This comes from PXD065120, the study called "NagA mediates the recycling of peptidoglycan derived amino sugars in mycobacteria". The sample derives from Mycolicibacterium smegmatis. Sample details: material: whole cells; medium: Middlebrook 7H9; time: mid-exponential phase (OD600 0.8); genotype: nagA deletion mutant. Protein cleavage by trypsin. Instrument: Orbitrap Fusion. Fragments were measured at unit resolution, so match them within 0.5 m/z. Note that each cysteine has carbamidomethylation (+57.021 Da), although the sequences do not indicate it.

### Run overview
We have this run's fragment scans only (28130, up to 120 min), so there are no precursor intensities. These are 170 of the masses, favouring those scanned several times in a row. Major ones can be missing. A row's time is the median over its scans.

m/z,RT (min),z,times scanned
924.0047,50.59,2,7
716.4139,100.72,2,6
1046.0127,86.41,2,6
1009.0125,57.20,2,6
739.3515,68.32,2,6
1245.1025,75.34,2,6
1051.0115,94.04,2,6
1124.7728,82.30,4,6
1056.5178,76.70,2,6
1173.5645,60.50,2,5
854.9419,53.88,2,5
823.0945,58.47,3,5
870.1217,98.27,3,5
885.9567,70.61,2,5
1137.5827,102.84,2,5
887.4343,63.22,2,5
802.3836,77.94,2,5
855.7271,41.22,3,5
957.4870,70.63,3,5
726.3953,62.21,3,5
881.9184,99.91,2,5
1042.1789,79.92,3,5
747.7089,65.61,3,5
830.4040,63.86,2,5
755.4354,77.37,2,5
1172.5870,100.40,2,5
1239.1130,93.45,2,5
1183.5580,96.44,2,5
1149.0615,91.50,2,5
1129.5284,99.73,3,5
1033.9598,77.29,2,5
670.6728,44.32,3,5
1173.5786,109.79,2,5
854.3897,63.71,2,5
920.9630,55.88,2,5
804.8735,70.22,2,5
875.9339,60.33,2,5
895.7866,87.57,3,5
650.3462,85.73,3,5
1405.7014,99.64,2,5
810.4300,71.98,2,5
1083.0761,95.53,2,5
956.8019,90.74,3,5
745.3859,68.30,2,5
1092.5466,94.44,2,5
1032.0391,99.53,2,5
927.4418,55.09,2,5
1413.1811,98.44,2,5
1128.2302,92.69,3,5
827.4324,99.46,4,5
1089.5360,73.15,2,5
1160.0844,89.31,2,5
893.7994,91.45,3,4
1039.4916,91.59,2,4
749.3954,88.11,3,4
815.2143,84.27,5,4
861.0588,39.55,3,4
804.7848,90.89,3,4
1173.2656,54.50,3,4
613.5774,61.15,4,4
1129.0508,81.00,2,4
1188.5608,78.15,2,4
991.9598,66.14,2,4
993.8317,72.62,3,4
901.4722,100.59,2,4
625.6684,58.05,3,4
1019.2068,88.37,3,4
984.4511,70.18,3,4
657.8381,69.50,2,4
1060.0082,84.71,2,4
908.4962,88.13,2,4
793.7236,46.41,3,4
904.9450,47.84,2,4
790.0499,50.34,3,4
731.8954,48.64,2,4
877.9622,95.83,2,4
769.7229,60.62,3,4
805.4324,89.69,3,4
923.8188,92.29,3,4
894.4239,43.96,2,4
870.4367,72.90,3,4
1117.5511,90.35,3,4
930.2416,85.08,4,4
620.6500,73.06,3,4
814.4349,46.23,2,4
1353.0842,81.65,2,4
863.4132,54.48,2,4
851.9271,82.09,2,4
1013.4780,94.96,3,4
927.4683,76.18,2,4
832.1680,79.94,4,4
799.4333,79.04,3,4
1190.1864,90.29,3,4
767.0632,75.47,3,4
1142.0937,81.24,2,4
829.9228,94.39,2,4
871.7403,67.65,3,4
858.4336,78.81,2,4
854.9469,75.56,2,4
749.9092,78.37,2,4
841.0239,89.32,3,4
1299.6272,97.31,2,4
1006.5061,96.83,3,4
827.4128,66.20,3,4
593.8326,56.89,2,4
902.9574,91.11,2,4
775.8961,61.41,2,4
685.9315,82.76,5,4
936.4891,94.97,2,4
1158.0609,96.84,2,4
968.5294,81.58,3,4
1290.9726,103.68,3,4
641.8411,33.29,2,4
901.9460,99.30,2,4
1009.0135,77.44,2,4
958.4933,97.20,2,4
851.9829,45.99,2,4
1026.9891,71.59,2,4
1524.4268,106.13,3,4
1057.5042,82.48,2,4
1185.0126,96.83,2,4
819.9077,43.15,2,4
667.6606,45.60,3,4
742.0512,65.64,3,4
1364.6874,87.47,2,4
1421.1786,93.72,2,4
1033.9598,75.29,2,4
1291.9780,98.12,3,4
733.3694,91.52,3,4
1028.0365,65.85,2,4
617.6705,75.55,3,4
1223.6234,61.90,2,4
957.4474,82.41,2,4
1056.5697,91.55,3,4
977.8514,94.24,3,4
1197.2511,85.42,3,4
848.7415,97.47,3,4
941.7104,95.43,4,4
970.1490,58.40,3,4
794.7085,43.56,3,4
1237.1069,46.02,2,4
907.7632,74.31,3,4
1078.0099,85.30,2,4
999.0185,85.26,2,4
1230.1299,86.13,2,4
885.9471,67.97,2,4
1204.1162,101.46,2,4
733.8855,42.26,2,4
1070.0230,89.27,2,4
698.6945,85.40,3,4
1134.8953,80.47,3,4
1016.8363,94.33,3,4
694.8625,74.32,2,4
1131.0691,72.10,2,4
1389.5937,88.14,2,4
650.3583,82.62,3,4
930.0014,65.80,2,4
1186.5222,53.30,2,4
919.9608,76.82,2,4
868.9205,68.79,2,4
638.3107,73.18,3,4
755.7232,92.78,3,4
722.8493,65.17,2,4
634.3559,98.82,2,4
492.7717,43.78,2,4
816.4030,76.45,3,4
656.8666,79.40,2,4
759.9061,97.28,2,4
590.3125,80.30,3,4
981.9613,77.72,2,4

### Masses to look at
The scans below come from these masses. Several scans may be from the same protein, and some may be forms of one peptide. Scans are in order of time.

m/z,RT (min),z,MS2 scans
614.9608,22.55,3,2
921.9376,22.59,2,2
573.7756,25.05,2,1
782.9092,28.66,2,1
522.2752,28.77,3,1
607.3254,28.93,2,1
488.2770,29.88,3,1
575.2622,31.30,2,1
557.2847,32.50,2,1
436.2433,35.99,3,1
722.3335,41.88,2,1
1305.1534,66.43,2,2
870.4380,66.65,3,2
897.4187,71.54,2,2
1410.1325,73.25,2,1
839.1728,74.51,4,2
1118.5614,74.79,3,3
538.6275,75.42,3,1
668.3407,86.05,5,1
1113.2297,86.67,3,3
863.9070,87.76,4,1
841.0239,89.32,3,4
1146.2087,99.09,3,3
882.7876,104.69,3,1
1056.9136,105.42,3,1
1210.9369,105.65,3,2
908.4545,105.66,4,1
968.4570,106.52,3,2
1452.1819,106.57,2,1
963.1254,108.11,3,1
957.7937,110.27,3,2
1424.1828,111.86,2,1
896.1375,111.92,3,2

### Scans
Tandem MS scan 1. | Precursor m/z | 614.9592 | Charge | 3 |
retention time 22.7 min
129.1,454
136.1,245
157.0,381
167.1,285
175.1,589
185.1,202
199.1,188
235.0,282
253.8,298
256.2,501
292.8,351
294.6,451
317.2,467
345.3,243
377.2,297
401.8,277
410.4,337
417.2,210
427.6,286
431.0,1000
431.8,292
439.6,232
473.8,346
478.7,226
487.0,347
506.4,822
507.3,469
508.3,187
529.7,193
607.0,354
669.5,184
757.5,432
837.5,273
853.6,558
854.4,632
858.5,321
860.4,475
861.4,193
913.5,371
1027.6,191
Suggested sequence: QEHSHSGGGLPSYPHPR
Probability: 0.90
Identified fragments:
  175.1 y1
  506.4 y4
  253.8 y4^2+
  669.5 y5
  853.6 y7
  427.6 y7^2+
  529.7 y15^3+
  439.6 b9^2+
  377.2 b3-H2O
  401.8 b8-H2O^2+
  487.0 b10-H2O^2+
  136.1 imm(Y)

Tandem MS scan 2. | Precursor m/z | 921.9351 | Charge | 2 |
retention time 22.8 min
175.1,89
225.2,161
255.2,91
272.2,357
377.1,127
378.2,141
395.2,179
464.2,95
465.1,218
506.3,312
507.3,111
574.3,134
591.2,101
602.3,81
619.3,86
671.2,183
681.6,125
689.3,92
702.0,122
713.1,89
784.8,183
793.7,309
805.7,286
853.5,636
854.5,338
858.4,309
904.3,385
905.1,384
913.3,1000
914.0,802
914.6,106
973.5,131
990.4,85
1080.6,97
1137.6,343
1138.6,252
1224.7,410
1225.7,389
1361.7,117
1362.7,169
The same neutral mass as scan 1, in a different charge state and at about the same time. Recurring here: that scan's y1, y4 and y7.
Suggested sequence: QEHSHSGGGLPSYPHPR
Probability: 0.99
Identified fragments:
  175.1 y1
  272.2 y2
  506.3 y4
  853.5 y7
  1080.6 y10
  1137.6 y11
  1224.7 y12
  1361.7 y13
  681.6 y13^2+
  793.7 y15^2+
  395.2 b3
  619.3 b5
  990.4 b10
  255.2 y2-NH3
  377.1 b3-H2O
  378.2 b3-NH3
  464.2 b4-H2O
  465.1 b4-NH3
  602.3 b5-NH3
  689.3 b6-NH3
  973.5 b10-NH3
  591.2 a5
  913.3 prec-H2O^2+
  507.3 y4 13C
  854.5 y7 13C
  1138.6 y11 13C
  1225.7 y12 13C

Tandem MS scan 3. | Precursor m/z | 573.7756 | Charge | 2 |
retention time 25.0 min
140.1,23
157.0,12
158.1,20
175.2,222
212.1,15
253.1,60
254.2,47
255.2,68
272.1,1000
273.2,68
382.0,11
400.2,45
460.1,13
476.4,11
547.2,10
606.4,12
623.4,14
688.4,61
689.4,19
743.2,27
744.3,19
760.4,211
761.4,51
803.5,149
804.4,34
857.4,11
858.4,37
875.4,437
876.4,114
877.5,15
Suggested sequence: DHFFGRDPR
Probability: 0.99
Identified fragments:
  175.2 y1
  272.1 y2
  253.1 b2
  400.2 b3
  547.2 b4
  760.4 b6
  875.4 b7
  158.1 y1-NH3
  255.2 y2-NH3
  743.2 b6-NH3
  857.4 b7-H2O
  858.4 b7-NH3
  761.4 b6 13C
  876.4 b7 13C

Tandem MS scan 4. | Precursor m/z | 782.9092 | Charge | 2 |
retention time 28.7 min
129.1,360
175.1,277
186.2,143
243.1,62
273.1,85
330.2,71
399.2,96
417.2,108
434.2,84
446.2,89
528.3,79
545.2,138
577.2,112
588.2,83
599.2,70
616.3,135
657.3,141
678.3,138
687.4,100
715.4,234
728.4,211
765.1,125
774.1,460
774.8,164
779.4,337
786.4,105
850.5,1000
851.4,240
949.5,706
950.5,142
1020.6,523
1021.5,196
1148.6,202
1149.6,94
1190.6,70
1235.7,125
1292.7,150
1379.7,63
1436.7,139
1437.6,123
Suggested sequence: KGSGSQAVATTMATVR
Probability: 0.99
Identified fragments:
  175.1 y1
  446.2 y4
  577.2 y5
  678.3 y6
  779.4 y7
  850.5 y8
  949.5 y9
  1020.6 y10
  1148.6 y11
  1235.7 y12
  1292.7 y13
  1379.7 y14
  1436.7 y15
  186.2 b2
  273.1 b3
  330.2 b4
  417.2 b5
  545.2 b6
  616.3 b7
  715.4 b8
  786.4 b9
  1190.6 b13
  399.2 b5-H2O
  528.3 b6-NH3
  599.2 b7-NH3
  774.1 prec-H2O^2+
  851.4 y8 13C
  950.5 y9 13C
  1021.5 y10 13C
  1149.6 y11 13C
  1437.6 y15 13C

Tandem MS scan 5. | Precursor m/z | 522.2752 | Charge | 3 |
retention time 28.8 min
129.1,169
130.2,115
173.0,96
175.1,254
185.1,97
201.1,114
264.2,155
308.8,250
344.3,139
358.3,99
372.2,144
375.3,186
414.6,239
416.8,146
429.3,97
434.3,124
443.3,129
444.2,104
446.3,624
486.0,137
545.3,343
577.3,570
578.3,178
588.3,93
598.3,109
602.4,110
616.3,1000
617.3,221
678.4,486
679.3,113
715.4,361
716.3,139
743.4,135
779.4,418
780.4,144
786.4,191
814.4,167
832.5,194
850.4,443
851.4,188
The same neutral mass as scan 4, at another charge and at about the same time. Shared peaks include that scan's b8, b9, y1, y4, y5, y6, y7 and y8.
Suggested sequence: KGSGSQAVATTMATVR
Probability: 0.99
Identified fragments:
  175.1 y1
  375.3 y3
  446.3 y4
  577.3 y5
  678.4 y6
  779.4 y7
  850.4 y8
  545.3 b6
  616.3 b7
  308.8 b7^2+
  715.4 b8
  786.4 b9
  429.3 y4-NH3
  416.8 y8-H2O^2+
  598.3 b7-H2O
  486.0 b11-H2O^2+
  588.3 a7
  358.3 b8^2+ or y3-NH3
  578.3 y5 13C
  617.3 b7 13C
  679.3 y6 13C
  716.3 b8 13C
  780.4 y7 13C
  851.4 y8 13C

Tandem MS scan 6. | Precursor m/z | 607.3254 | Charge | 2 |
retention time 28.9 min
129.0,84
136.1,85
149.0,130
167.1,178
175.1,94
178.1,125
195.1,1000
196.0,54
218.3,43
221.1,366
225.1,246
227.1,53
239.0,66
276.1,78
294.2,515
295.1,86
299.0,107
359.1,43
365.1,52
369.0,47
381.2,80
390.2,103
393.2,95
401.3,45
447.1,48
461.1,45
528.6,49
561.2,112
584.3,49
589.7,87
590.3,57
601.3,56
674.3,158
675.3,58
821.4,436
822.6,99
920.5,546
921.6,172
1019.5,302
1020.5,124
Suggested sequence: GHVVFINSGAGR
Probability: 0.99
Identified fragments:
  175.1 y1
  447.1 y5
  561.2 y6
  674.3 y7
  821.4 y8
  920.5 y9
  1019.5 y10
  195.1 b2
  294.2 b3
  393.2 b4
  178.1 b2-NH3
  276.1 b3-H2O
  167.1 a2
  365.1 a4
  675.3 y7 13C
  822.6 y8 13C
  921.6 y9 13C
  1020.5 y10 13C

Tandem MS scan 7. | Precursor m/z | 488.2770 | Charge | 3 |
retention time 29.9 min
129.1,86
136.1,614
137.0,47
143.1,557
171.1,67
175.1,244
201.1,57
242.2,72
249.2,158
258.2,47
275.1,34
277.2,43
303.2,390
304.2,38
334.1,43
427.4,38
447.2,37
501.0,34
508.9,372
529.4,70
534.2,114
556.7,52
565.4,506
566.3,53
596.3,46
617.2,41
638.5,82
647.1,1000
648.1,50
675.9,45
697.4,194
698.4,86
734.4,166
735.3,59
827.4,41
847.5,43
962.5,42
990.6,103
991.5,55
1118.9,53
Suggested sequence: GLYLYRPAPEKR
Probability: 0.99
Identified fragments:
  175.1 y1
  303.2 y2
  529.4 y4
  697.4 y6
  427.4 y7^2+
  508.9 y8^2+
  565.4 y9^2+
  647.1 y10^2+
  171.1 b2
  334.1 b3
  447.2 b4
  143.1 a2
  136.1 imm(Y)
  698.4 y6 13C

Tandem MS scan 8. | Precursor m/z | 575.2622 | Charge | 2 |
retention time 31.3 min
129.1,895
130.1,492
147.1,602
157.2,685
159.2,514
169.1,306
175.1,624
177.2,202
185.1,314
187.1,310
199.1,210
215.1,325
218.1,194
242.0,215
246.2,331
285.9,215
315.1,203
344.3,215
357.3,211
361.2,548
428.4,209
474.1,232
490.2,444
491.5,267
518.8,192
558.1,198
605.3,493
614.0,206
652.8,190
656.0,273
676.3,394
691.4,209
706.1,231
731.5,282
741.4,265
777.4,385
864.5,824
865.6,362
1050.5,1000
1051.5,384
Suggested sequence: VGESTADEWR
Probability: 0.99
Identified fragments:
  175.1 y1
  361.2 y2
  490.2 y3
  605.3 y4
  676.3 y5
  777.4 y6
  864.5 y7
  1050.5 y9
  157.2 b2
  474.1 b5
  344.3 y2-NH3
  129.1 a2
  159.2 imm(W)
  865.6 y7 13C
  1051.5 y9 13C

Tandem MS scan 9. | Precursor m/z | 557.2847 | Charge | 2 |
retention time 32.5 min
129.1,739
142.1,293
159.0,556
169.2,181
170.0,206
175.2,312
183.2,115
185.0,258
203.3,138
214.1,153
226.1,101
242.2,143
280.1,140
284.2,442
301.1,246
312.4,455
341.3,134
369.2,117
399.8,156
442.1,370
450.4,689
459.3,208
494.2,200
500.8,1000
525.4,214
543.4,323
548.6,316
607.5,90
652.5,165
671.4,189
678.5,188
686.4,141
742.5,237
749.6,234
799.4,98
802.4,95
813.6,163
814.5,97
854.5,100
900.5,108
Suggested sequence: WNAAIM[+15.9949]VHR
Probability: 0.99
Identified fragments:
  175.2 y1
  312.4 y2
  671.4 y5
  742.5 y6
  813.6 y7
  301.1 b2
  802.4 b7
  284.2 b2-NH3
  686.4 b6-NH3
  548.6 prec-H2O^2+
  814.5 y7 13C

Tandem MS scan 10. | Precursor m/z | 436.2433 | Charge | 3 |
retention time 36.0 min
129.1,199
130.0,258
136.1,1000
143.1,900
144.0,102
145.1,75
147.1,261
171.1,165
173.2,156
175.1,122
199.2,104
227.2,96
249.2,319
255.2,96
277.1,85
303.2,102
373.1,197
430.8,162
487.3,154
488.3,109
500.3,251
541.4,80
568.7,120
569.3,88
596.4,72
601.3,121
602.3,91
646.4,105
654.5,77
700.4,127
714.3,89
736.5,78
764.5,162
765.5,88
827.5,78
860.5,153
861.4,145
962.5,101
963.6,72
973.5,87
Against scan 7, this peptide measures about 156.10 Da lighter. Shared peaks include scan 7's b2. Moved by the same mass, divided by the ion's charge: that scan's y2 to 147.1 (y1 here), y4 to 373.1 (y3 here), y6 to 541.4 (y5 here), y8^2+ to 430.8 (y7^2+ here), y9^2+ to 487.3 (y8^2+ here).
Suggested sequence: GLYLYRPAPEK
Probability: 0.99
Identified fragments:
  147.1 y1
  373.1 y3
  541.4 y5
  860.5 y7
  430.8 y7^2+
  973.5 y8
  487.3 y8^2+
  568.7 y9^2+
  171.1 b2
  129.1 y1-H2O
  143.1 a2
  136.1 imm(Y)

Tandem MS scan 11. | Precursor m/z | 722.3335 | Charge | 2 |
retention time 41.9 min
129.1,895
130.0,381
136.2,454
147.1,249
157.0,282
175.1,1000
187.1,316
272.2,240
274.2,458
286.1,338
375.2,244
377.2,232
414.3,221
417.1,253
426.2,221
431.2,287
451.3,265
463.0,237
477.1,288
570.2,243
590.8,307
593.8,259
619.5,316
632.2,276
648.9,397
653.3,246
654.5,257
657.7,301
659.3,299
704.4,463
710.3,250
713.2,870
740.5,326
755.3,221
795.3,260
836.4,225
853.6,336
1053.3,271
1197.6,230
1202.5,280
Suggested sequence: SSDTAELSYTDVR
Probability: 0.99
Identified fragments:
  274.2 y2
  653.3 y5
  740.5 y6
  853.6 y7
  1053.3 y9
  704.4 b7
  836.4 y7-NH3
  272.2 b3-H2O
  147.1 a2
  157.0 b2-H2O or y1-H2O
  175.1 y1 or b2
  713.2 prec-H2O^2+
  136.2 imm(Y)

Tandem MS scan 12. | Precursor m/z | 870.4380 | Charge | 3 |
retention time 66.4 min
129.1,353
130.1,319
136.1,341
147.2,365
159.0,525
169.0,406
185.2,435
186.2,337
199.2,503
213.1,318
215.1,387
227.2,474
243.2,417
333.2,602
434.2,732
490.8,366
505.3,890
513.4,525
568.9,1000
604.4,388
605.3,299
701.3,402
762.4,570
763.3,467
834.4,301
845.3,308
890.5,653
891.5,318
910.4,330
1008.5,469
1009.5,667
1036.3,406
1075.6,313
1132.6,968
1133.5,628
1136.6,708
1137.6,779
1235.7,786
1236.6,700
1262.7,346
Suggested sequence: ILSSHYSGYQVLEGGQGAGTVATWK
Probability: 0.99
Identified fragments:
  147.2 y1
  333.2 y2
  434.2 y3
  505.3 y4
  604.4 y5
  762.4 y7
  890.5 y9
  1075.6 y11
  1132.6 y12
  1036.3 y20^2+
  227.2 b2
  701.3 b6
  845.3 b8
  1008.5 b9
  1136.6 b10
  568.9 b10^2+
  1235.7 b11
  129.1 y1-H2O
  199.2 a2
  136.1 imm(Y)
  159.0 imm(W)
  891.5 y9 13C
  1133.5 y12 13C
  1236.6 b11 13C

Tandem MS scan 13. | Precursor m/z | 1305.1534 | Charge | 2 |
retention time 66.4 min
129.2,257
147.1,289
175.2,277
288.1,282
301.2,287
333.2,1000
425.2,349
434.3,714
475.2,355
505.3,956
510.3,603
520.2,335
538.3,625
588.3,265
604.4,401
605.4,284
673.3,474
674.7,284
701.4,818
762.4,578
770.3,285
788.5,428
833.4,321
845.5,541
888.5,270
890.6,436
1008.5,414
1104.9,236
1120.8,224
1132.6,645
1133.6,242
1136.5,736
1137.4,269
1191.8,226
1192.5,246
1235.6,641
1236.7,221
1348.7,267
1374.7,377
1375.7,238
The same neutral mass as scan 12, in a different charge state and at about the same time. The peaks in common include that scan's y1, y2, y3, y4, y5, y7, y9 and y12.
Suggested sequence: ILSSHYSGYQVLEGGQGAGTVATWK
Probability: 0.99
Identified fragments:
  147.1 y1
  333.2 y2
  434.3 y3
  505.3 y4
  604.4 y5
  762.4 y7
  833.4 y8
  890.6 y9
  1132.6 y12
  1374.7 y14
  1104.9 y21^2+
  1192.5 y23^2+
  538.3 b5
  701.4 b6
  788.5 b7
  845.5 b8
  1008.5 b9
  1136.5 b10
  1235.6 b11
  1348.7 b12
  129.2 y1-H2O
  520.2 b5-H2O
  770.3 b7-H2O
  510.3 a5
  673.3 a6
  1133.6 y12 13C
  1137.4 b10 13C
  1236.7 b11 13C
  1375.7 y14 13C

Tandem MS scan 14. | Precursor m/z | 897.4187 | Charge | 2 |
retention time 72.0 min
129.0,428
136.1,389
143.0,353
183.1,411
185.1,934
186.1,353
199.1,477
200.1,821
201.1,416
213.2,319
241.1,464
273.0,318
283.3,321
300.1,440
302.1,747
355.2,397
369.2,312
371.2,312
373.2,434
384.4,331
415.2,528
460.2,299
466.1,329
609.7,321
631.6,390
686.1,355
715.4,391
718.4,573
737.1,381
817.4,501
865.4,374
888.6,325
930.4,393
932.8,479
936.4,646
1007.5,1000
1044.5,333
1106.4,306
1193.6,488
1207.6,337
Suggested sequence: DGEIDASVAAQAAEQYR
Probability: 0.99
Identified fragments:
  466.1 y3
  865.4 y7
  936.4 y8
  1007.5 y9
  1106.4 y10
  1193.6 y11
  302.1 b3
  415.2 b4
  460.2 y8-H2O^2+ or y8-NH3^2+
  888.6 prec-H2O^2+
  136.1 imm(Y)

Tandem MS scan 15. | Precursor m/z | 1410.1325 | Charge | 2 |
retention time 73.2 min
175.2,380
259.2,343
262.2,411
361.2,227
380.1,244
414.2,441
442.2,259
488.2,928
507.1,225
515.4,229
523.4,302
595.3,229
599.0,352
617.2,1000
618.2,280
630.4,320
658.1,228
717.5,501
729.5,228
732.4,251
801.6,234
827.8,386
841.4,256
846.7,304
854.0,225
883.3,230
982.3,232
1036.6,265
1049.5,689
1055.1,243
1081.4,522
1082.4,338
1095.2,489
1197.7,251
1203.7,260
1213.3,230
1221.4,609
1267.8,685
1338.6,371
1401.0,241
Suggested sequence: GIKDTSDQHVWAFLGDGEMDEPESR
Probability: 0.99
Identified fragments:
  175.2 y1
  262.2 y2
  488.2 y4
  617.2 y5
  732.4 y6
  1049.5 y9
  1221.4 y11
  1203.7 y21^2+
  414.2 b4
  515.4 b5
  717.5 b7
  982.3 b9
  1081.4 b10
  1267.8 b11
  1338.6 b12
  1401.0 prec-H2O^2+
  618.2 y5 13C
  1082.4 b10 13C

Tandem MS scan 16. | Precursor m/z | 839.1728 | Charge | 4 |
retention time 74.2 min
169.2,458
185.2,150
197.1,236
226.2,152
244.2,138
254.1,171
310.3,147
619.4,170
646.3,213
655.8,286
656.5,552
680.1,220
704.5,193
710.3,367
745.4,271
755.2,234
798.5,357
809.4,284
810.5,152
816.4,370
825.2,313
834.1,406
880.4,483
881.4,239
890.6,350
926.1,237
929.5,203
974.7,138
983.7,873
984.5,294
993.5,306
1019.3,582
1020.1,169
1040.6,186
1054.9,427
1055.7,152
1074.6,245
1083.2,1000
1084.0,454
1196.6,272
Suggested sequence: LRHPDEPAGTPHVTSALADAAGPVIAVSDWM[+15.9949]R
Probability: 0.99
Identified fragments:
  710.3 y5
  809.4 y6
  880.4 y7
  993.5 y8
  619.4 b5
  310.3 b5^2+
  704.5 b13^2+
  798.5 b15^2+
  834.1 b16^2+
  890.6 b17^2+
  926.1 b18^2+
  983.7 b19^2+
  656.5 b19^3+
  1019.3 b20^2+
  680.1 b20^3+
  1054.9 b21^2+
  1083.2 b22^2+
  1074.6 b10 or y9-H2O
  810.5 y6 13C
  881.4 y7 13C

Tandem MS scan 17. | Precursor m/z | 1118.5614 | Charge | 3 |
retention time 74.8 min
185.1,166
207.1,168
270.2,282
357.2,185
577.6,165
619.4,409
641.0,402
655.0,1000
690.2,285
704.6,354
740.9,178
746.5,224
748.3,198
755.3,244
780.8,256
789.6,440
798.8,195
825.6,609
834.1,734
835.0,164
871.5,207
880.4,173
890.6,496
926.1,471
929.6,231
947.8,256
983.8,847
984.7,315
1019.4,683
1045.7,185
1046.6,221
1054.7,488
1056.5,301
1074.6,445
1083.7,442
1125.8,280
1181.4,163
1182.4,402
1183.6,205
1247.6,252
Same neutral mass as scan 16, in a different charge state. Shared peaks include scan 16's b15^2+, b16^2+, b17^2+, b18^2+, b19^2+, b20^2+, b21^2+ and y7.
Suggested sequence: LRHPDEPAGTPHVTSALADAAGPVIAVSDWM[+15.9949]R
Probability: 0.99
Identified fragments:
  880.4 y7
  270.2 b2
  619.4 b5
  748.3 b6
  1074.6 b10
  655.0 b12^2+
  704.6 b13^2+
  798.8 b15^2+
  834.1 b16^2+
  890.6 b17^2+
  926.1 b18^2+
  983.8 b19^2+
  1019.4 b20^2+
  1054.7 b21^2+
  1181.4 b24^2+
  1056.5 b10-H2O
  1045.7 b21-H2O^2+

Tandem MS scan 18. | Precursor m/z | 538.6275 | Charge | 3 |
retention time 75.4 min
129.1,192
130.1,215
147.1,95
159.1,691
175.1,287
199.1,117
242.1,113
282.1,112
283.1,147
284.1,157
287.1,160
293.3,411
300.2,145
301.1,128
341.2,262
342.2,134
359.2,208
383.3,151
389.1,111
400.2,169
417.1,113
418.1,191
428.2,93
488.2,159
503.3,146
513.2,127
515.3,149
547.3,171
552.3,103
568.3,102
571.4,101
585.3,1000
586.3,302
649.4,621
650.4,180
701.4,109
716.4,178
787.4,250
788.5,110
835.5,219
Suggested sequence: SAQILASGVAMPEALR
Probability: 0.99
Identified fragments:
  175.1 y1
  359.2 y3
  488.2 y4
  585.3 y5
  293.3 y5^2+
  716.4 y6
  787.4 y7
  159.1 b2
  287.1 b3
  400.2 b4
  513.2 b5
  515.3 b11^2+
  341.2 y3-H2O
  568.3 y5-NH3
  586.3 y5 13C
  788.5 y7 13C

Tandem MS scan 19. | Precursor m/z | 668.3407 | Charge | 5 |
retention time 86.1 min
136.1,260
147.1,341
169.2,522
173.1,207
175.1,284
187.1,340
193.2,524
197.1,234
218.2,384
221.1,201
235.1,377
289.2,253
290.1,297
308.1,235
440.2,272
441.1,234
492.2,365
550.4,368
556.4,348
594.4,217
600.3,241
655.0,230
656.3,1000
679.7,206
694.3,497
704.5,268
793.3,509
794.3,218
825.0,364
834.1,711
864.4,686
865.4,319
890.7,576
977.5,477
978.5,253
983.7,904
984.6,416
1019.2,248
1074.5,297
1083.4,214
Against scan 16, this peptide measures about 15.99 Da lighter. Recurring here: that scan's b13^2+, b16^2+, b17^2+, b19^2+, b19^3+, b20^2+, b20^3+ and b22^2+. Shifted by that mass: that scan's y5 to 694.3, y6 to 793.3, y7 to 864.4, y8 to 977.5.
Suggested sequence: LRHPDEPAGTPHVTSALADAAGPVIAVSDWMR
Probability: 0.99
Identified fragments:
  175.1 y1
  492.2 y3
  694.3 y5
  793.3 y6
  864.4 y7
  977.5 y8
  136.1 b2^2+
  1074.5 b10
  655.0 b12^2+
  704.5 b13^2+
  834.1 b16^2+
  556.4 b16^3+
  890.7 b17^2+
  983.7 b19^2+
  656.3 b19^3+
  1019.2 b20^2+
  679.7 b20^3+
  1083.4 b22^2+
  289.2 y2-NH3
  794.3 y6 13C
  865.4 y7 13C
  978.5 y8 13C

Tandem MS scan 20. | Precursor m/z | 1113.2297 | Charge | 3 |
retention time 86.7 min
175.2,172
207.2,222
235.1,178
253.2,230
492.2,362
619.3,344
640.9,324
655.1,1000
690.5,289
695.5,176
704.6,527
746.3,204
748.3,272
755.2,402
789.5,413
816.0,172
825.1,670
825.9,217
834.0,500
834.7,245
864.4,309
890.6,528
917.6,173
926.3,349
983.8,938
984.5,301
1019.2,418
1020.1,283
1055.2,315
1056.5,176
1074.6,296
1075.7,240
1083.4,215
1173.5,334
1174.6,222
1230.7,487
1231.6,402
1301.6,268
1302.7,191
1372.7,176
The same neutral mass as scan 19, in a different charge state. Shared peaks include scan 19's b16^2+, b17^2+, b19^2+, b20^2+, b22^2+, y1, y3 and y7.
Suggested sequence: LRHPDEPAGTPHVTSALADAAGPVIAVSDWMR
Probability: 0.99
Identified fragments:
  175.2 y1
  492.2 y3
  864.4 y7
  1173.5 y10
  1230.7 y11
  1301.6 y12
  1372.7 y13
  619.3 b5
  748.3 b6
  1074.6 b10
  655.1 b12^2+
  704.6 b13^2+
  834.0 b16^2+
  890.6 b17^2+
  926.3 b18^2+
  983.8 b19^2+
  1019.2 b20^2+
  1083.4 b22^2+
  1056.5 b10-H2O
  695.5 b13-H2O^2+
  253.2 b2-NH3 or b4^2+
  1075.7 b10 13C
  1174.6 y10 13C
  1231.6 y11 13C
  1302.7 y12 13C

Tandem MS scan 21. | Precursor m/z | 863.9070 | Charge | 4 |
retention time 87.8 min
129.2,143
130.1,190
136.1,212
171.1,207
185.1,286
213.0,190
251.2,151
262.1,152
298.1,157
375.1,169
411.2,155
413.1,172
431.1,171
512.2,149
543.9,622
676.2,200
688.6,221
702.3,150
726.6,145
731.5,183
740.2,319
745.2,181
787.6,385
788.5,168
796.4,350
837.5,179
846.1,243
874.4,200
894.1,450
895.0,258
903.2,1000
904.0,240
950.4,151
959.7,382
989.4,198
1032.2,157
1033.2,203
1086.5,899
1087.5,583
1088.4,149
Suggested sequence: EWDVLLHADRDGALVNLM[+15.9949]NSTPDGDYQTYK
Probability: 0.90
Identified fragments:
  411.2 y3
  702.3 y5
  874.4 y7
  989.4 y8
  1086.5 y9
  543.9 y9^2+
  431.1 b3
  676.2 b11^2+
  740.2 b13^2+
  796.4 b14^2+
  846.1 b15^2+
  903.2 b16^2+
  959.7 b17^2+
  1033.2 b18^2+
  129.2 y1-H2O
  130.1 y1-NH3
  298.1 b2-H2O
  413.1 b3-H2O
  512.2 b4-H2O
  136.1 imm(Y)
  1087.5 y9 13C

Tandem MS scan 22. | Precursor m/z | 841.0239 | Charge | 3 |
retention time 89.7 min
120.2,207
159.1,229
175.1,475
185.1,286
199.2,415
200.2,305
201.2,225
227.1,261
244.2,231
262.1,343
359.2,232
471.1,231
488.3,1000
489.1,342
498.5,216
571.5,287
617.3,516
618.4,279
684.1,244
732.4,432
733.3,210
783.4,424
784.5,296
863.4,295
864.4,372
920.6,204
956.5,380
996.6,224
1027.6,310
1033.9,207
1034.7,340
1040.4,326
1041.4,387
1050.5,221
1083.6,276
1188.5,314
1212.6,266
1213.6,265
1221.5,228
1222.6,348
Compared with scan 15, the neutral mass is about 298.20 Da lighter. Recurring here: that scan's y1, y2, y4, y5, y6 and y11. Moved by the same mass: scan 15's b10 to 783.4 (b7 here), b12 to 1040.4 (b9 here).
Suggested sequence: DTSDQHVWAFLGDGEMDEPESR
Probability: 0.90
Identified fragments:
  175.1 y1
  262.1 y2
  488.3 y4
  617.3 y5
  732.4 y6
  863.4 y7
  1221.5 y11
  783.4 b7
  1040.4 b9
  244.2 y2-H2O
  471.1 y4-NH3
  199.2 b2-H2O
  120.2 imm(F)
  159.1 imm(W)
  489.1 y4 13C
  618.4 y5 13C
  733.3 y6 13C

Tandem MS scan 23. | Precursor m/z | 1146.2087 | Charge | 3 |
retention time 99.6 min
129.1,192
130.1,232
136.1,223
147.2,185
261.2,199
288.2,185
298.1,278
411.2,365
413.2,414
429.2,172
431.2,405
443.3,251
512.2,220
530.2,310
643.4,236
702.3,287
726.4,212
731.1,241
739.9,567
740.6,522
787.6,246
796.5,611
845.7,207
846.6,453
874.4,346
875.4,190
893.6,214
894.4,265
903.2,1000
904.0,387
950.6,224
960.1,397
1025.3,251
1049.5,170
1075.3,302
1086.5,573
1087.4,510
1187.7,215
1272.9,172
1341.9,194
Against scan 21, the neutral mass is about 15.99 Da lighter. The peaks in common include that scan's b13^2+, b14^2+, b15^2+, b16^2+, y3, y5, y7 and y9. Moved by the same mass, divided by the ion's charge: scan 21's b18^2+ to 1025.3.
Suggested sequence: EWDVLLHADRDGALVNLMNSTPDGDYQTYK
Probability: 0.99
Identified fragments:
  147.2 y1
  411.2 y3
  702.3 y5
  874.4 y7
  1086.5 y9
  1187.7 y10
  431.2 b3
  530.2 b4
  643.4 b5
  893.6 b7
  739.9 b13^2+
  796.5 b14^2+
  845.7 b15^2+
  903.2 b16^2+
  1025.3 b18^2+
  129.1 y1-H2O
  130.1 y1-NH3
  298.1 b2-H2O
  413.2 b3-H2O
  512.2 b4-H2O
  787.6 b14-H2O^2+
  950.6 b17-H2O^2+
  288.2 a2
  136.1 imm(Y)
  875.4 y7 13C

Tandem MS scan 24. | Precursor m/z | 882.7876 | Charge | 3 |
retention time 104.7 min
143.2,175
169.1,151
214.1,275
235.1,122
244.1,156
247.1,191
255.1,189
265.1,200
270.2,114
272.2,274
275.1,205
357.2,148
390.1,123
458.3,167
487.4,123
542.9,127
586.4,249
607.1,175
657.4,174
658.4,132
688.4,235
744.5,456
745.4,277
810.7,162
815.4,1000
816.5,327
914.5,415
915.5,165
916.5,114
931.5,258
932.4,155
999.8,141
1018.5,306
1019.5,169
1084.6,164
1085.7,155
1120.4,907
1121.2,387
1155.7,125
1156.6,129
Suggested sequence: EYDPGSFLRPETVAGLVASAVNTPR
Probability: 0.99
Identified fragments:
  272.2 y2
  487.4 y4
  244.1 y4^2+
  586.4 y5
  657.4 y6
  744.5 y7
  815.4 y8
  914.5 y9
  1084.6 y11
  542.9 y11^2+
  1155.7 y12
  999.8 y19^2+
  1120.4 y22^2+
  810.7 b15^2+
  255.1 y2-NH3
  275.1 b2-H2O
  390.1 b3-H2O
  265.1 a2
  745.4 y7 13C
  816.5 y8 13C
  915.5 y9 13C

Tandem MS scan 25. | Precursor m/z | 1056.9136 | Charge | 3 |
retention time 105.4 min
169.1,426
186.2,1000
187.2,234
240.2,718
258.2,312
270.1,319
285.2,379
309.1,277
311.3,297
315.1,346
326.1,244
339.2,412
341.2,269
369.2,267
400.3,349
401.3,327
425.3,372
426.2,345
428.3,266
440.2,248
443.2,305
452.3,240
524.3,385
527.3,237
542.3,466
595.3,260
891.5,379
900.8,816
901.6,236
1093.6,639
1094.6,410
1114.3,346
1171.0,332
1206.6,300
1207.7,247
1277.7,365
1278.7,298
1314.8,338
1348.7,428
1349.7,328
Suggested sequence: GQVSAVSTVLINAEPAAVLAAISDYQTVRPK
Probability: 0.90
Identified fragments:
  400.3 y3
  891.5 y7
  1093.6 y9
  1206.6 y10
  1277.7 y11
  1348.7 y12
  900.8 y17^2+
  1114.3 y21^2+
  1171.0 y22^2+
  186.2 b2
  285.2 b3
  443.2 b5
  542.3 b6
  169.1 b2-NH3
  425.3 b5-H2O
  524.3 b6-H2O
  1094.6 y9 13C
  1207.7 y10 13C
  1278.7 y11 13C
  1349.7 y12 13C

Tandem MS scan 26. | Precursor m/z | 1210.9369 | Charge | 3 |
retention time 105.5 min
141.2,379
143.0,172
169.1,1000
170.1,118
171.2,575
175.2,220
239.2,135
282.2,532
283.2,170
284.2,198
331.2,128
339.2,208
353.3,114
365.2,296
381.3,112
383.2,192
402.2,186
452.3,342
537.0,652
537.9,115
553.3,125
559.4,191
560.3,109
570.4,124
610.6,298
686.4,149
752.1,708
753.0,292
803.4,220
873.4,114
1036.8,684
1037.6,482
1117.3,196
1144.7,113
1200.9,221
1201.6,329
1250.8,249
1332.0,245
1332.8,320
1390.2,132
Suggested sequence: VAIPALTSTDYVNTIPTELEPWFPGDEDVERR
Probability: 0.99
Identified fragments:
  175.2 y1
  331.2 y2
  559.4 y4
  803.4 y6
  402.2 y6^2+
  537.0 y9^2+
  610.6 y10^2+
  752.1 y12^2+
  873.4 y14^2+
  1036.8 y17^2+
  1200.9 y20^2+
  1332.0 y22^2+
  171.2 b2
  284.2 b3
  381.3 b4
  452.3 b5
  143.0 a2
  353.3 a4

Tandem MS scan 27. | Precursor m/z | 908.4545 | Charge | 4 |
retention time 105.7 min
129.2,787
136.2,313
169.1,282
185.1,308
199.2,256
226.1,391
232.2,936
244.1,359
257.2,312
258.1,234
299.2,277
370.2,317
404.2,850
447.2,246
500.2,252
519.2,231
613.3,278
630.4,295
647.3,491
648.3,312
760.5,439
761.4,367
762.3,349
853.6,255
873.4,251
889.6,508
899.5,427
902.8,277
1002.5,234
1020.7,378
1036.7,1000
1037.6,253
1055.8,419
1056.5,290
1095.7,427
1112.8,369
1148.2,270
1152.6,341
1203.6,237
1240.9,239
Suggested sequence: VAIPALTSTDYVNTIPTELEPWFPGDEDVERR
Probability: 0.45
Competing matches: TAAATLGCAPHEVTLADDAAHAASGASIPLRNLCAR via the M+1 peak, probability 0.05
More than one sequence is compatible with the scan.
Identified fragments, taking the likeliest candidate:
  1036.7 y17^2+
  1203.6 a12
  1056.5 b20-H2O^2+ or b20-NH3^2+
  136.2 imm(Y)

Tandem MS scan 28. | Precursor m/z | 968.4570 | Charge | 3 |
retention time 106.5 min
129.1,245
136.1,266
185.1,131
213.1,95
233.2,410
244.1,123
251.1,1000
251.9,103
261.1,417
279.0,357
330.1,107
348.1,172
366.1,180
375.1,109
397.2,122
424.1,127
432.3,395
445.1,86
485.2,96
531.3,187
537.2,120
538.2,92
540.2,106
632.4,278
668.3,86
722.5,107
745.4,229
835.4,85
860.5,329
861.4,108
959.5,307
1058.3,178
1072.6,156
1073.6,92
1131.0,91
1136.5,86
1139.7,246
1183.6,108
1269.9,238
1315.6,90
Suggested sequence: LM[+15.9949]PDFWEFPTVSMGLGPM[+15.9949]NAIYQAR
Probability: 0.55
Identified fragments:
  537.2 y4
  835.4 y7
  540.2 y9^2+
  1136.5 y10
  261.1 b2
  632.4 y5-H2O
  233.2 a2
  330.1 a3
  445.1 a4
  136.1 imm(Y)

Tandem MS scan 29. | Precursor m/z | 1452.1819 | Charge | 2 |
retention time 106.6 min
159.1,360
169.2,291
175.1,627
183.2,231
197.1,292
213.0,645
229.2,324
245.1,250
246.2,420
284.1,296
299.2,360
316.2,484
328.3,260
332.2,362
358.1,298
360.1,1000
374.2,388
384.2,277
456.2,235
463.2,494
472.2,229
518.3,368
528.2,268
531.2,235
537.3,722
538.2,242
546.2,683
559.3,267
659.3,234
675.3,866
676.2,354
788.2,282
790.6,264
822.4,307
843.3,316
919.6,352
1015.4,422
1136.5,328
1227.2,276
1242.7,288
Suggested sequence: LMPDFWEFPTVSM[+15.9949]GLGPM[+15.9949]NAIYQAR
Probability: 0.90
Identified fragments:
  175.1 y1
  246.2 y2
  374.2 y3
  537.3 y4
  1136.5 y10
  245.1 b2
  790.6 b6
  919.6 y17^2+ or b7
  159.1 imm(W)
  538.2 y4 13C

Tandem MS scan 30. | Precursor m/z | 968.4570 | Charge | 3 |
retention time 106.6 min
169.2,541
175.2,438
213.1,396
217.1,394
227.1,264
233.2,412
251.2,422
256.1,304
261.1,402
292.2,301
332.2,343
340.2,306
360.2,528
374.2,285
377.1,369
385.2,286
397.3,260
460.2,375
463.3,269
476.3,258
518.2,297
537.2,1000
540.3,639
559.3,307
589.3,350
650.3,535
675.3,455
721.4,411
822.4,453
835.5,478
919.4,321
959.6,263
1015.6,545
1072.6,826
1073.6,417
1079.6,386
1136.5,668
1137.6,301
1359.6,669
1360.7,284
The same neutral mass as scan 29, at another charge and at about the same time. Shared peaks include scan 29's y1, y3, y4 and y10.
Suggested sequence: LMPDFWEFPTVSM[+15.9949]GLGPM[+15.9949]NAIYQAR
Probability: 0.65
Competing matches: LM[+15.9949]PDFWEFPTVSMGLGPM[+15.9949]NAIYQAR, probability 0.25
Too few site-determining ions to place the modification firmly.
Identified fragments, taking the likeliest candidate:
  175.2 y1
  374.2 y3
  537.2 y4
  650.3 y5
  721.4 y6
  835.5 y7
  1079.6 y9
  540.3 y9^2+
  1136.5 y10
  227.1 b2-H2O
  217.1 a2
  919.4 y17^2+ or b7
  1137.6 y10 13C

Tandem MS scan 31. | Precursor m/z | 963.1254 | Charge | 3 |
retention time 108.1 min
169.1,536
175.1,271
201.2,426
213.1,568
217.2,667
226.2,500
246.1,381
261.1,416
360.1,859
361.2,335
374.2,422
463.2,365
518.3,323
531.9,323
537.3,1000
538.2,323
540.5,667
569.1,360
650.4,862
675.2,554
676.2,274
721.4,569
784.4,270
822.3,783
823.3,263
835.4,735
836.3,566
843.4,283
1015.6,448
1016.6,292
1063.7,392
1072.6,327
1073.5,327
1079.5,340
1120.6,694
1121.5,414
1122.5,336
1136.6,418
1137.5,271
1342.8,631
Suggested sequence: LM[+15.9949]PDFWEFPTVSMGLGPMNAIYQAR
Probability: 0.45
Competing matches: LMPDFWEFPTVSMGLGPM[+15.9949]NAIYQAR, probability 0.35; LMPDFWEFPTVSM[+15.9949]GLGPMNAIYQAR, probability 0.05
Too few site-determining ions to place the modification firmly.
Identified fragments, taking the likeliest candidate:
  175.1 y1
  246.1 y2
  374.2 y3
  537.3 y4
  650.4 y5
  721.4 y6
  835.4 y7
  1063.7 y9
  1120.6 y10
  261.1 b2
  538.2 y4 13C
  1121.5 y10 13C

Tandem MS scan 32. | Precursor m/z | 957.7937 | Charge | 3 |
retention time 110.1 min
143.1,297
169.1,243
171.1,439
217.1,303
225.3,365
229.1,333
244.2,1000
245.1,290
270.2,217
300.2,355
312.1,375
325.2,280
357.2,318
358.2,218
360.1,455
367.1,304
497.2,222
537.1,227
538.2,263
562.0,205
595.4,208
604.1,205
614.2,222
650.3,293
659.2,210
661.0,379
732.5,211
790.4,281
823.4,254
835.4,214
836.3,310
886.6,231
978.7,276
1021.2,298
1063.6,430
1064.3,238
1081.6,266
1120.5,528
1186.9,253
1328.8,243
Suggested sequence: LMPDFWEFPTVSMGLGPMNAIYQAR
Probability: 0.90
Identified fragments:
  650.3 y5
  835.4 y7
  1063.6 y9
  1120.5 y10
  790.4 b6
  357.2 y3-NH3
  217.1 a2
  229.1 y2-NH3 or b4^2+

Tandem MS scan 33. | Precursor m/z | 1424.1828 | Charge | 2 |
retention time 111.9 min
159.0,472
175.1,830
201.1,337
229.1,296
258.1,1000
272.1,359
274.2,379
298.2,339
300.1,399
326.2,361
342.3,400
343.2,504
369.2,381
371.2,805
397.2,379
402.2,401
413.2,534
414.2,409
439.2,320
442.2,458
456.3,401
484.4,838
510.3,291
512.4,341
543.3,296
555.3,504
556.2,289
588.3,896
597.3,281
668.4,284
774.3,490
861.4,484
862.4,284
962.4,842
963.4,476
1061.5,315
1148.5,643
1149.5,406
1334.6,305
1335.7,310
Suggested sequence: AADLLASDWDVAADVWSVTSWGELNR
Probability: 0.99
Identified fragments:
  175.1 y1
  402.2 y3
  588.3 y5
  774.3 y6
  861.4 y7
  962.4 y8
  1061.5 y9
  1148.5 y10
  1334.6 y11
  258.1 b3
  371.2 b4
  484.4 b5
  555.3 b6
  343.2 a4
  456.3 a5
  159.0 imm(W)
  862.4 y7 13C
  963.4 y8 13C
  1149.5 y10 13C
  1335.7 y11 13C

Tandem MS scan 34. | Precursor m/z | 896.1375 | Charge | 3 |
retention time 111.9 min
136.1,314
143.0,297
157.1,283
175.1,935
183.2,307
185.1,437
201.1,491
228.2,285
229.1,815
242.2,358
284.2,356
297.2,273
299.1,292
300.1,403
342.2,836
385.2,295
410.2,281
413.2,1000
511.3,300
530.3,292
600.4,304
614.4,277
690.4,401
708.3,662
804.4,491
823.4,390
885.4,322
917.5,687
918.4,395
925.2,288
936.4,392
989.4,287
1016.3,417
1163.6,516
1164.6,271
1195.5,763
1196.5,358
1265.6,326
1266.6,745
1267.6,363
Suggested sequence: GLIQVAANEALDNLTFVINCNLQR
Probability: 0.90
Identified fragments:
  175.1 y1
  530.3 y4
  690.4 y5
  804.4 y6
  917.5 y7
  1016.3 y8
  1163.6 y9
  284.2 b3
  511.3 b5
  1195.5 b12
  885.4 b17^2+
  157.1 y1-H2O
  143.0 a2
  918.4 y7 13C
  1164.6 y9 13C
  1196.5 b12 13C

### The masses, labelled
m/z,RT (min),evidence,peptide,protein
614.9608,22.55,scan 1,QEHSHSGGGLPSYPHPR,aceE
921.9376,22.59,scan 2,QEHSHSGGGLPSYPHPR,aceE
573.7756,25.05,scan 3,DHFFGRDPR,aceE
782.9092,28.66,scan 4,KGSGSQAVATTMATVR,aceE
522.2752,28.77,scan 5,KGSGSQAVATTMATVR,aceE
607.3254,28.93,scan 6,GHVVFINSGAGR,Short-chain dehydrogenase/reductase SDR (I7GGS2)
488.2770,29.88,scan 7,GLYLYRPAPEKR,aceE
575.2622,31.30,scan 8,VGESTADEWR,Short-chain dehydrogenase/reductase SDR (I7GGS2)
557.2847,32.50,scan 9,WNAAIM[+15.9949]VHR,aceE
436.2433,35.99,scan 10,GLYLYRPAPEK,aceE
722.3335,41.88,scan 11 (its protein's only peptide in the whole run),SSDTAELSYTDVR,fadE13 (rests on one peptide)
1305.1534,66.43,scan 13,ILSSHYSGYQVLEGGQGAGTVATWK,KanY protein (I7FUI2)
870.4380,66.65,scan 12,ILSSHYSGYQVLEGGQGAGTVATWK,KanY protein (I7FUI2)
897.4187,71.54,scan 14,DGEIDASVAAQAAEQYR,aceE
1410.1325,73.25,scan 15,GIKDTSDQHVWAFLGDGEMDEPESR,aceE
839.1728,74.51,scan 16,LRHPDEPAGTPHVTSALADAAGPVIAVSDWM[+15.9949]R,aceE
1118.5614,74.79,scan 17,LRHPDEPAGTPHVTSALADAAGPVIAVSDWM[+15.9949]R,aceE
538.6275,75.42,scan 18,SAQILASGVAMPEALR,aceE
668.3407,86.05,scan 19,LRHPDEPAGTPHVTSALADAAGPVIAVSDWMR,aceE
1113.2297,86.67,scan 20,LRHPDEPAGTPHVTSALADAAGPVIAVSDWMR,aceE
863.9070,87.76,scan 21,EWDVLLHADRDGALVNLM[+15.9949]NSTPDGDYQTYK,aceE
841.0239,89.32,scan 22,DTSDQHVWAFLGDGEMDEPESR,aceE
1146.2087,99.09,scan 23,EWDVLLHADRDGALVNLMNSTPDGDYQTYK,aceE
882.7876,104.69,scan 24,EYDPGSFLRPETVAGLVASAVNTPR,Short-chain dehydrogenase/reductase SDR (I7GGS2)
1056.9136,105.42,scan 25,GQVSAVSTVLINAEPAAVLAAISDYQTVRPK,KanY protein (I7FUI2)
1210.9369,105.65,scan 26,VAIPALTSTDYVNTIPTELEPWFPGDEDVERR,aceE
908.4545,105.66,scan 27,VAIPALTSTDYVNTIPTELEPWFPGDEDVERR (only a guess),"aceE, if the peptide is right"
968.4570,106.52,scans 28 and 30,LMPDFWEFPTVSM[+15.9949]GLGPM[+15.9949]NAIYQAR (site uncertain),aceE
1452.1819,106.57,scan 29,LMPDFWEFPTVSM[+15.9949]GLGPM[+15.9949]NAIYQAR,aceE
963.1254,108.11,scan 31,LM[+15.9949]PDFWEFPTVSMGLGPMNAIYQAR (site uncertain),aceE
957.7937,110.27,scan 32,LMPDFWEFPTVSMGLGPMNAIYQAR,aceE
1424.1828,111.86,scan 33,AADLLASDWDVAADVWSVTSWGELNR,aceE
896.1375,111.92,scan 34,GLIQVAANEALDNLTFVINCNLQR,aceE

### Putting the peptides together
- Scans 1, 2, 3, 4, 5, 7, 9, 10, 14, 15, 16, 17, 18, 19, 20, 21, 22, 23, 26, 29, 30, 31, 32, 33 and 34: 16 peptides of Pyruvate dehydrogenase E1 component (aceE, A0R0B0). These scans cover residues 77-108, 115-123, 195-236, 245-293, 327-356, 365-373, 519-534, 747-758, 761-802, 812-843 and 896-912 of its 929 residues. Scans 27 and 28 may belong here too.
- Scans 6, 8 and 24: 3 peptides of Short-chain dehydrogenase/reductase SDR (MSMEI_6728, I7GGS2). These scans cover residues 84-93, 119-130 and 185-209 of its 221 residues.
- Scans 12, 13 and 25: 2 peptides of KanY protein (MSMEI_6117, I7FUI2). These scans cover residues 2-57 of its 145 residues.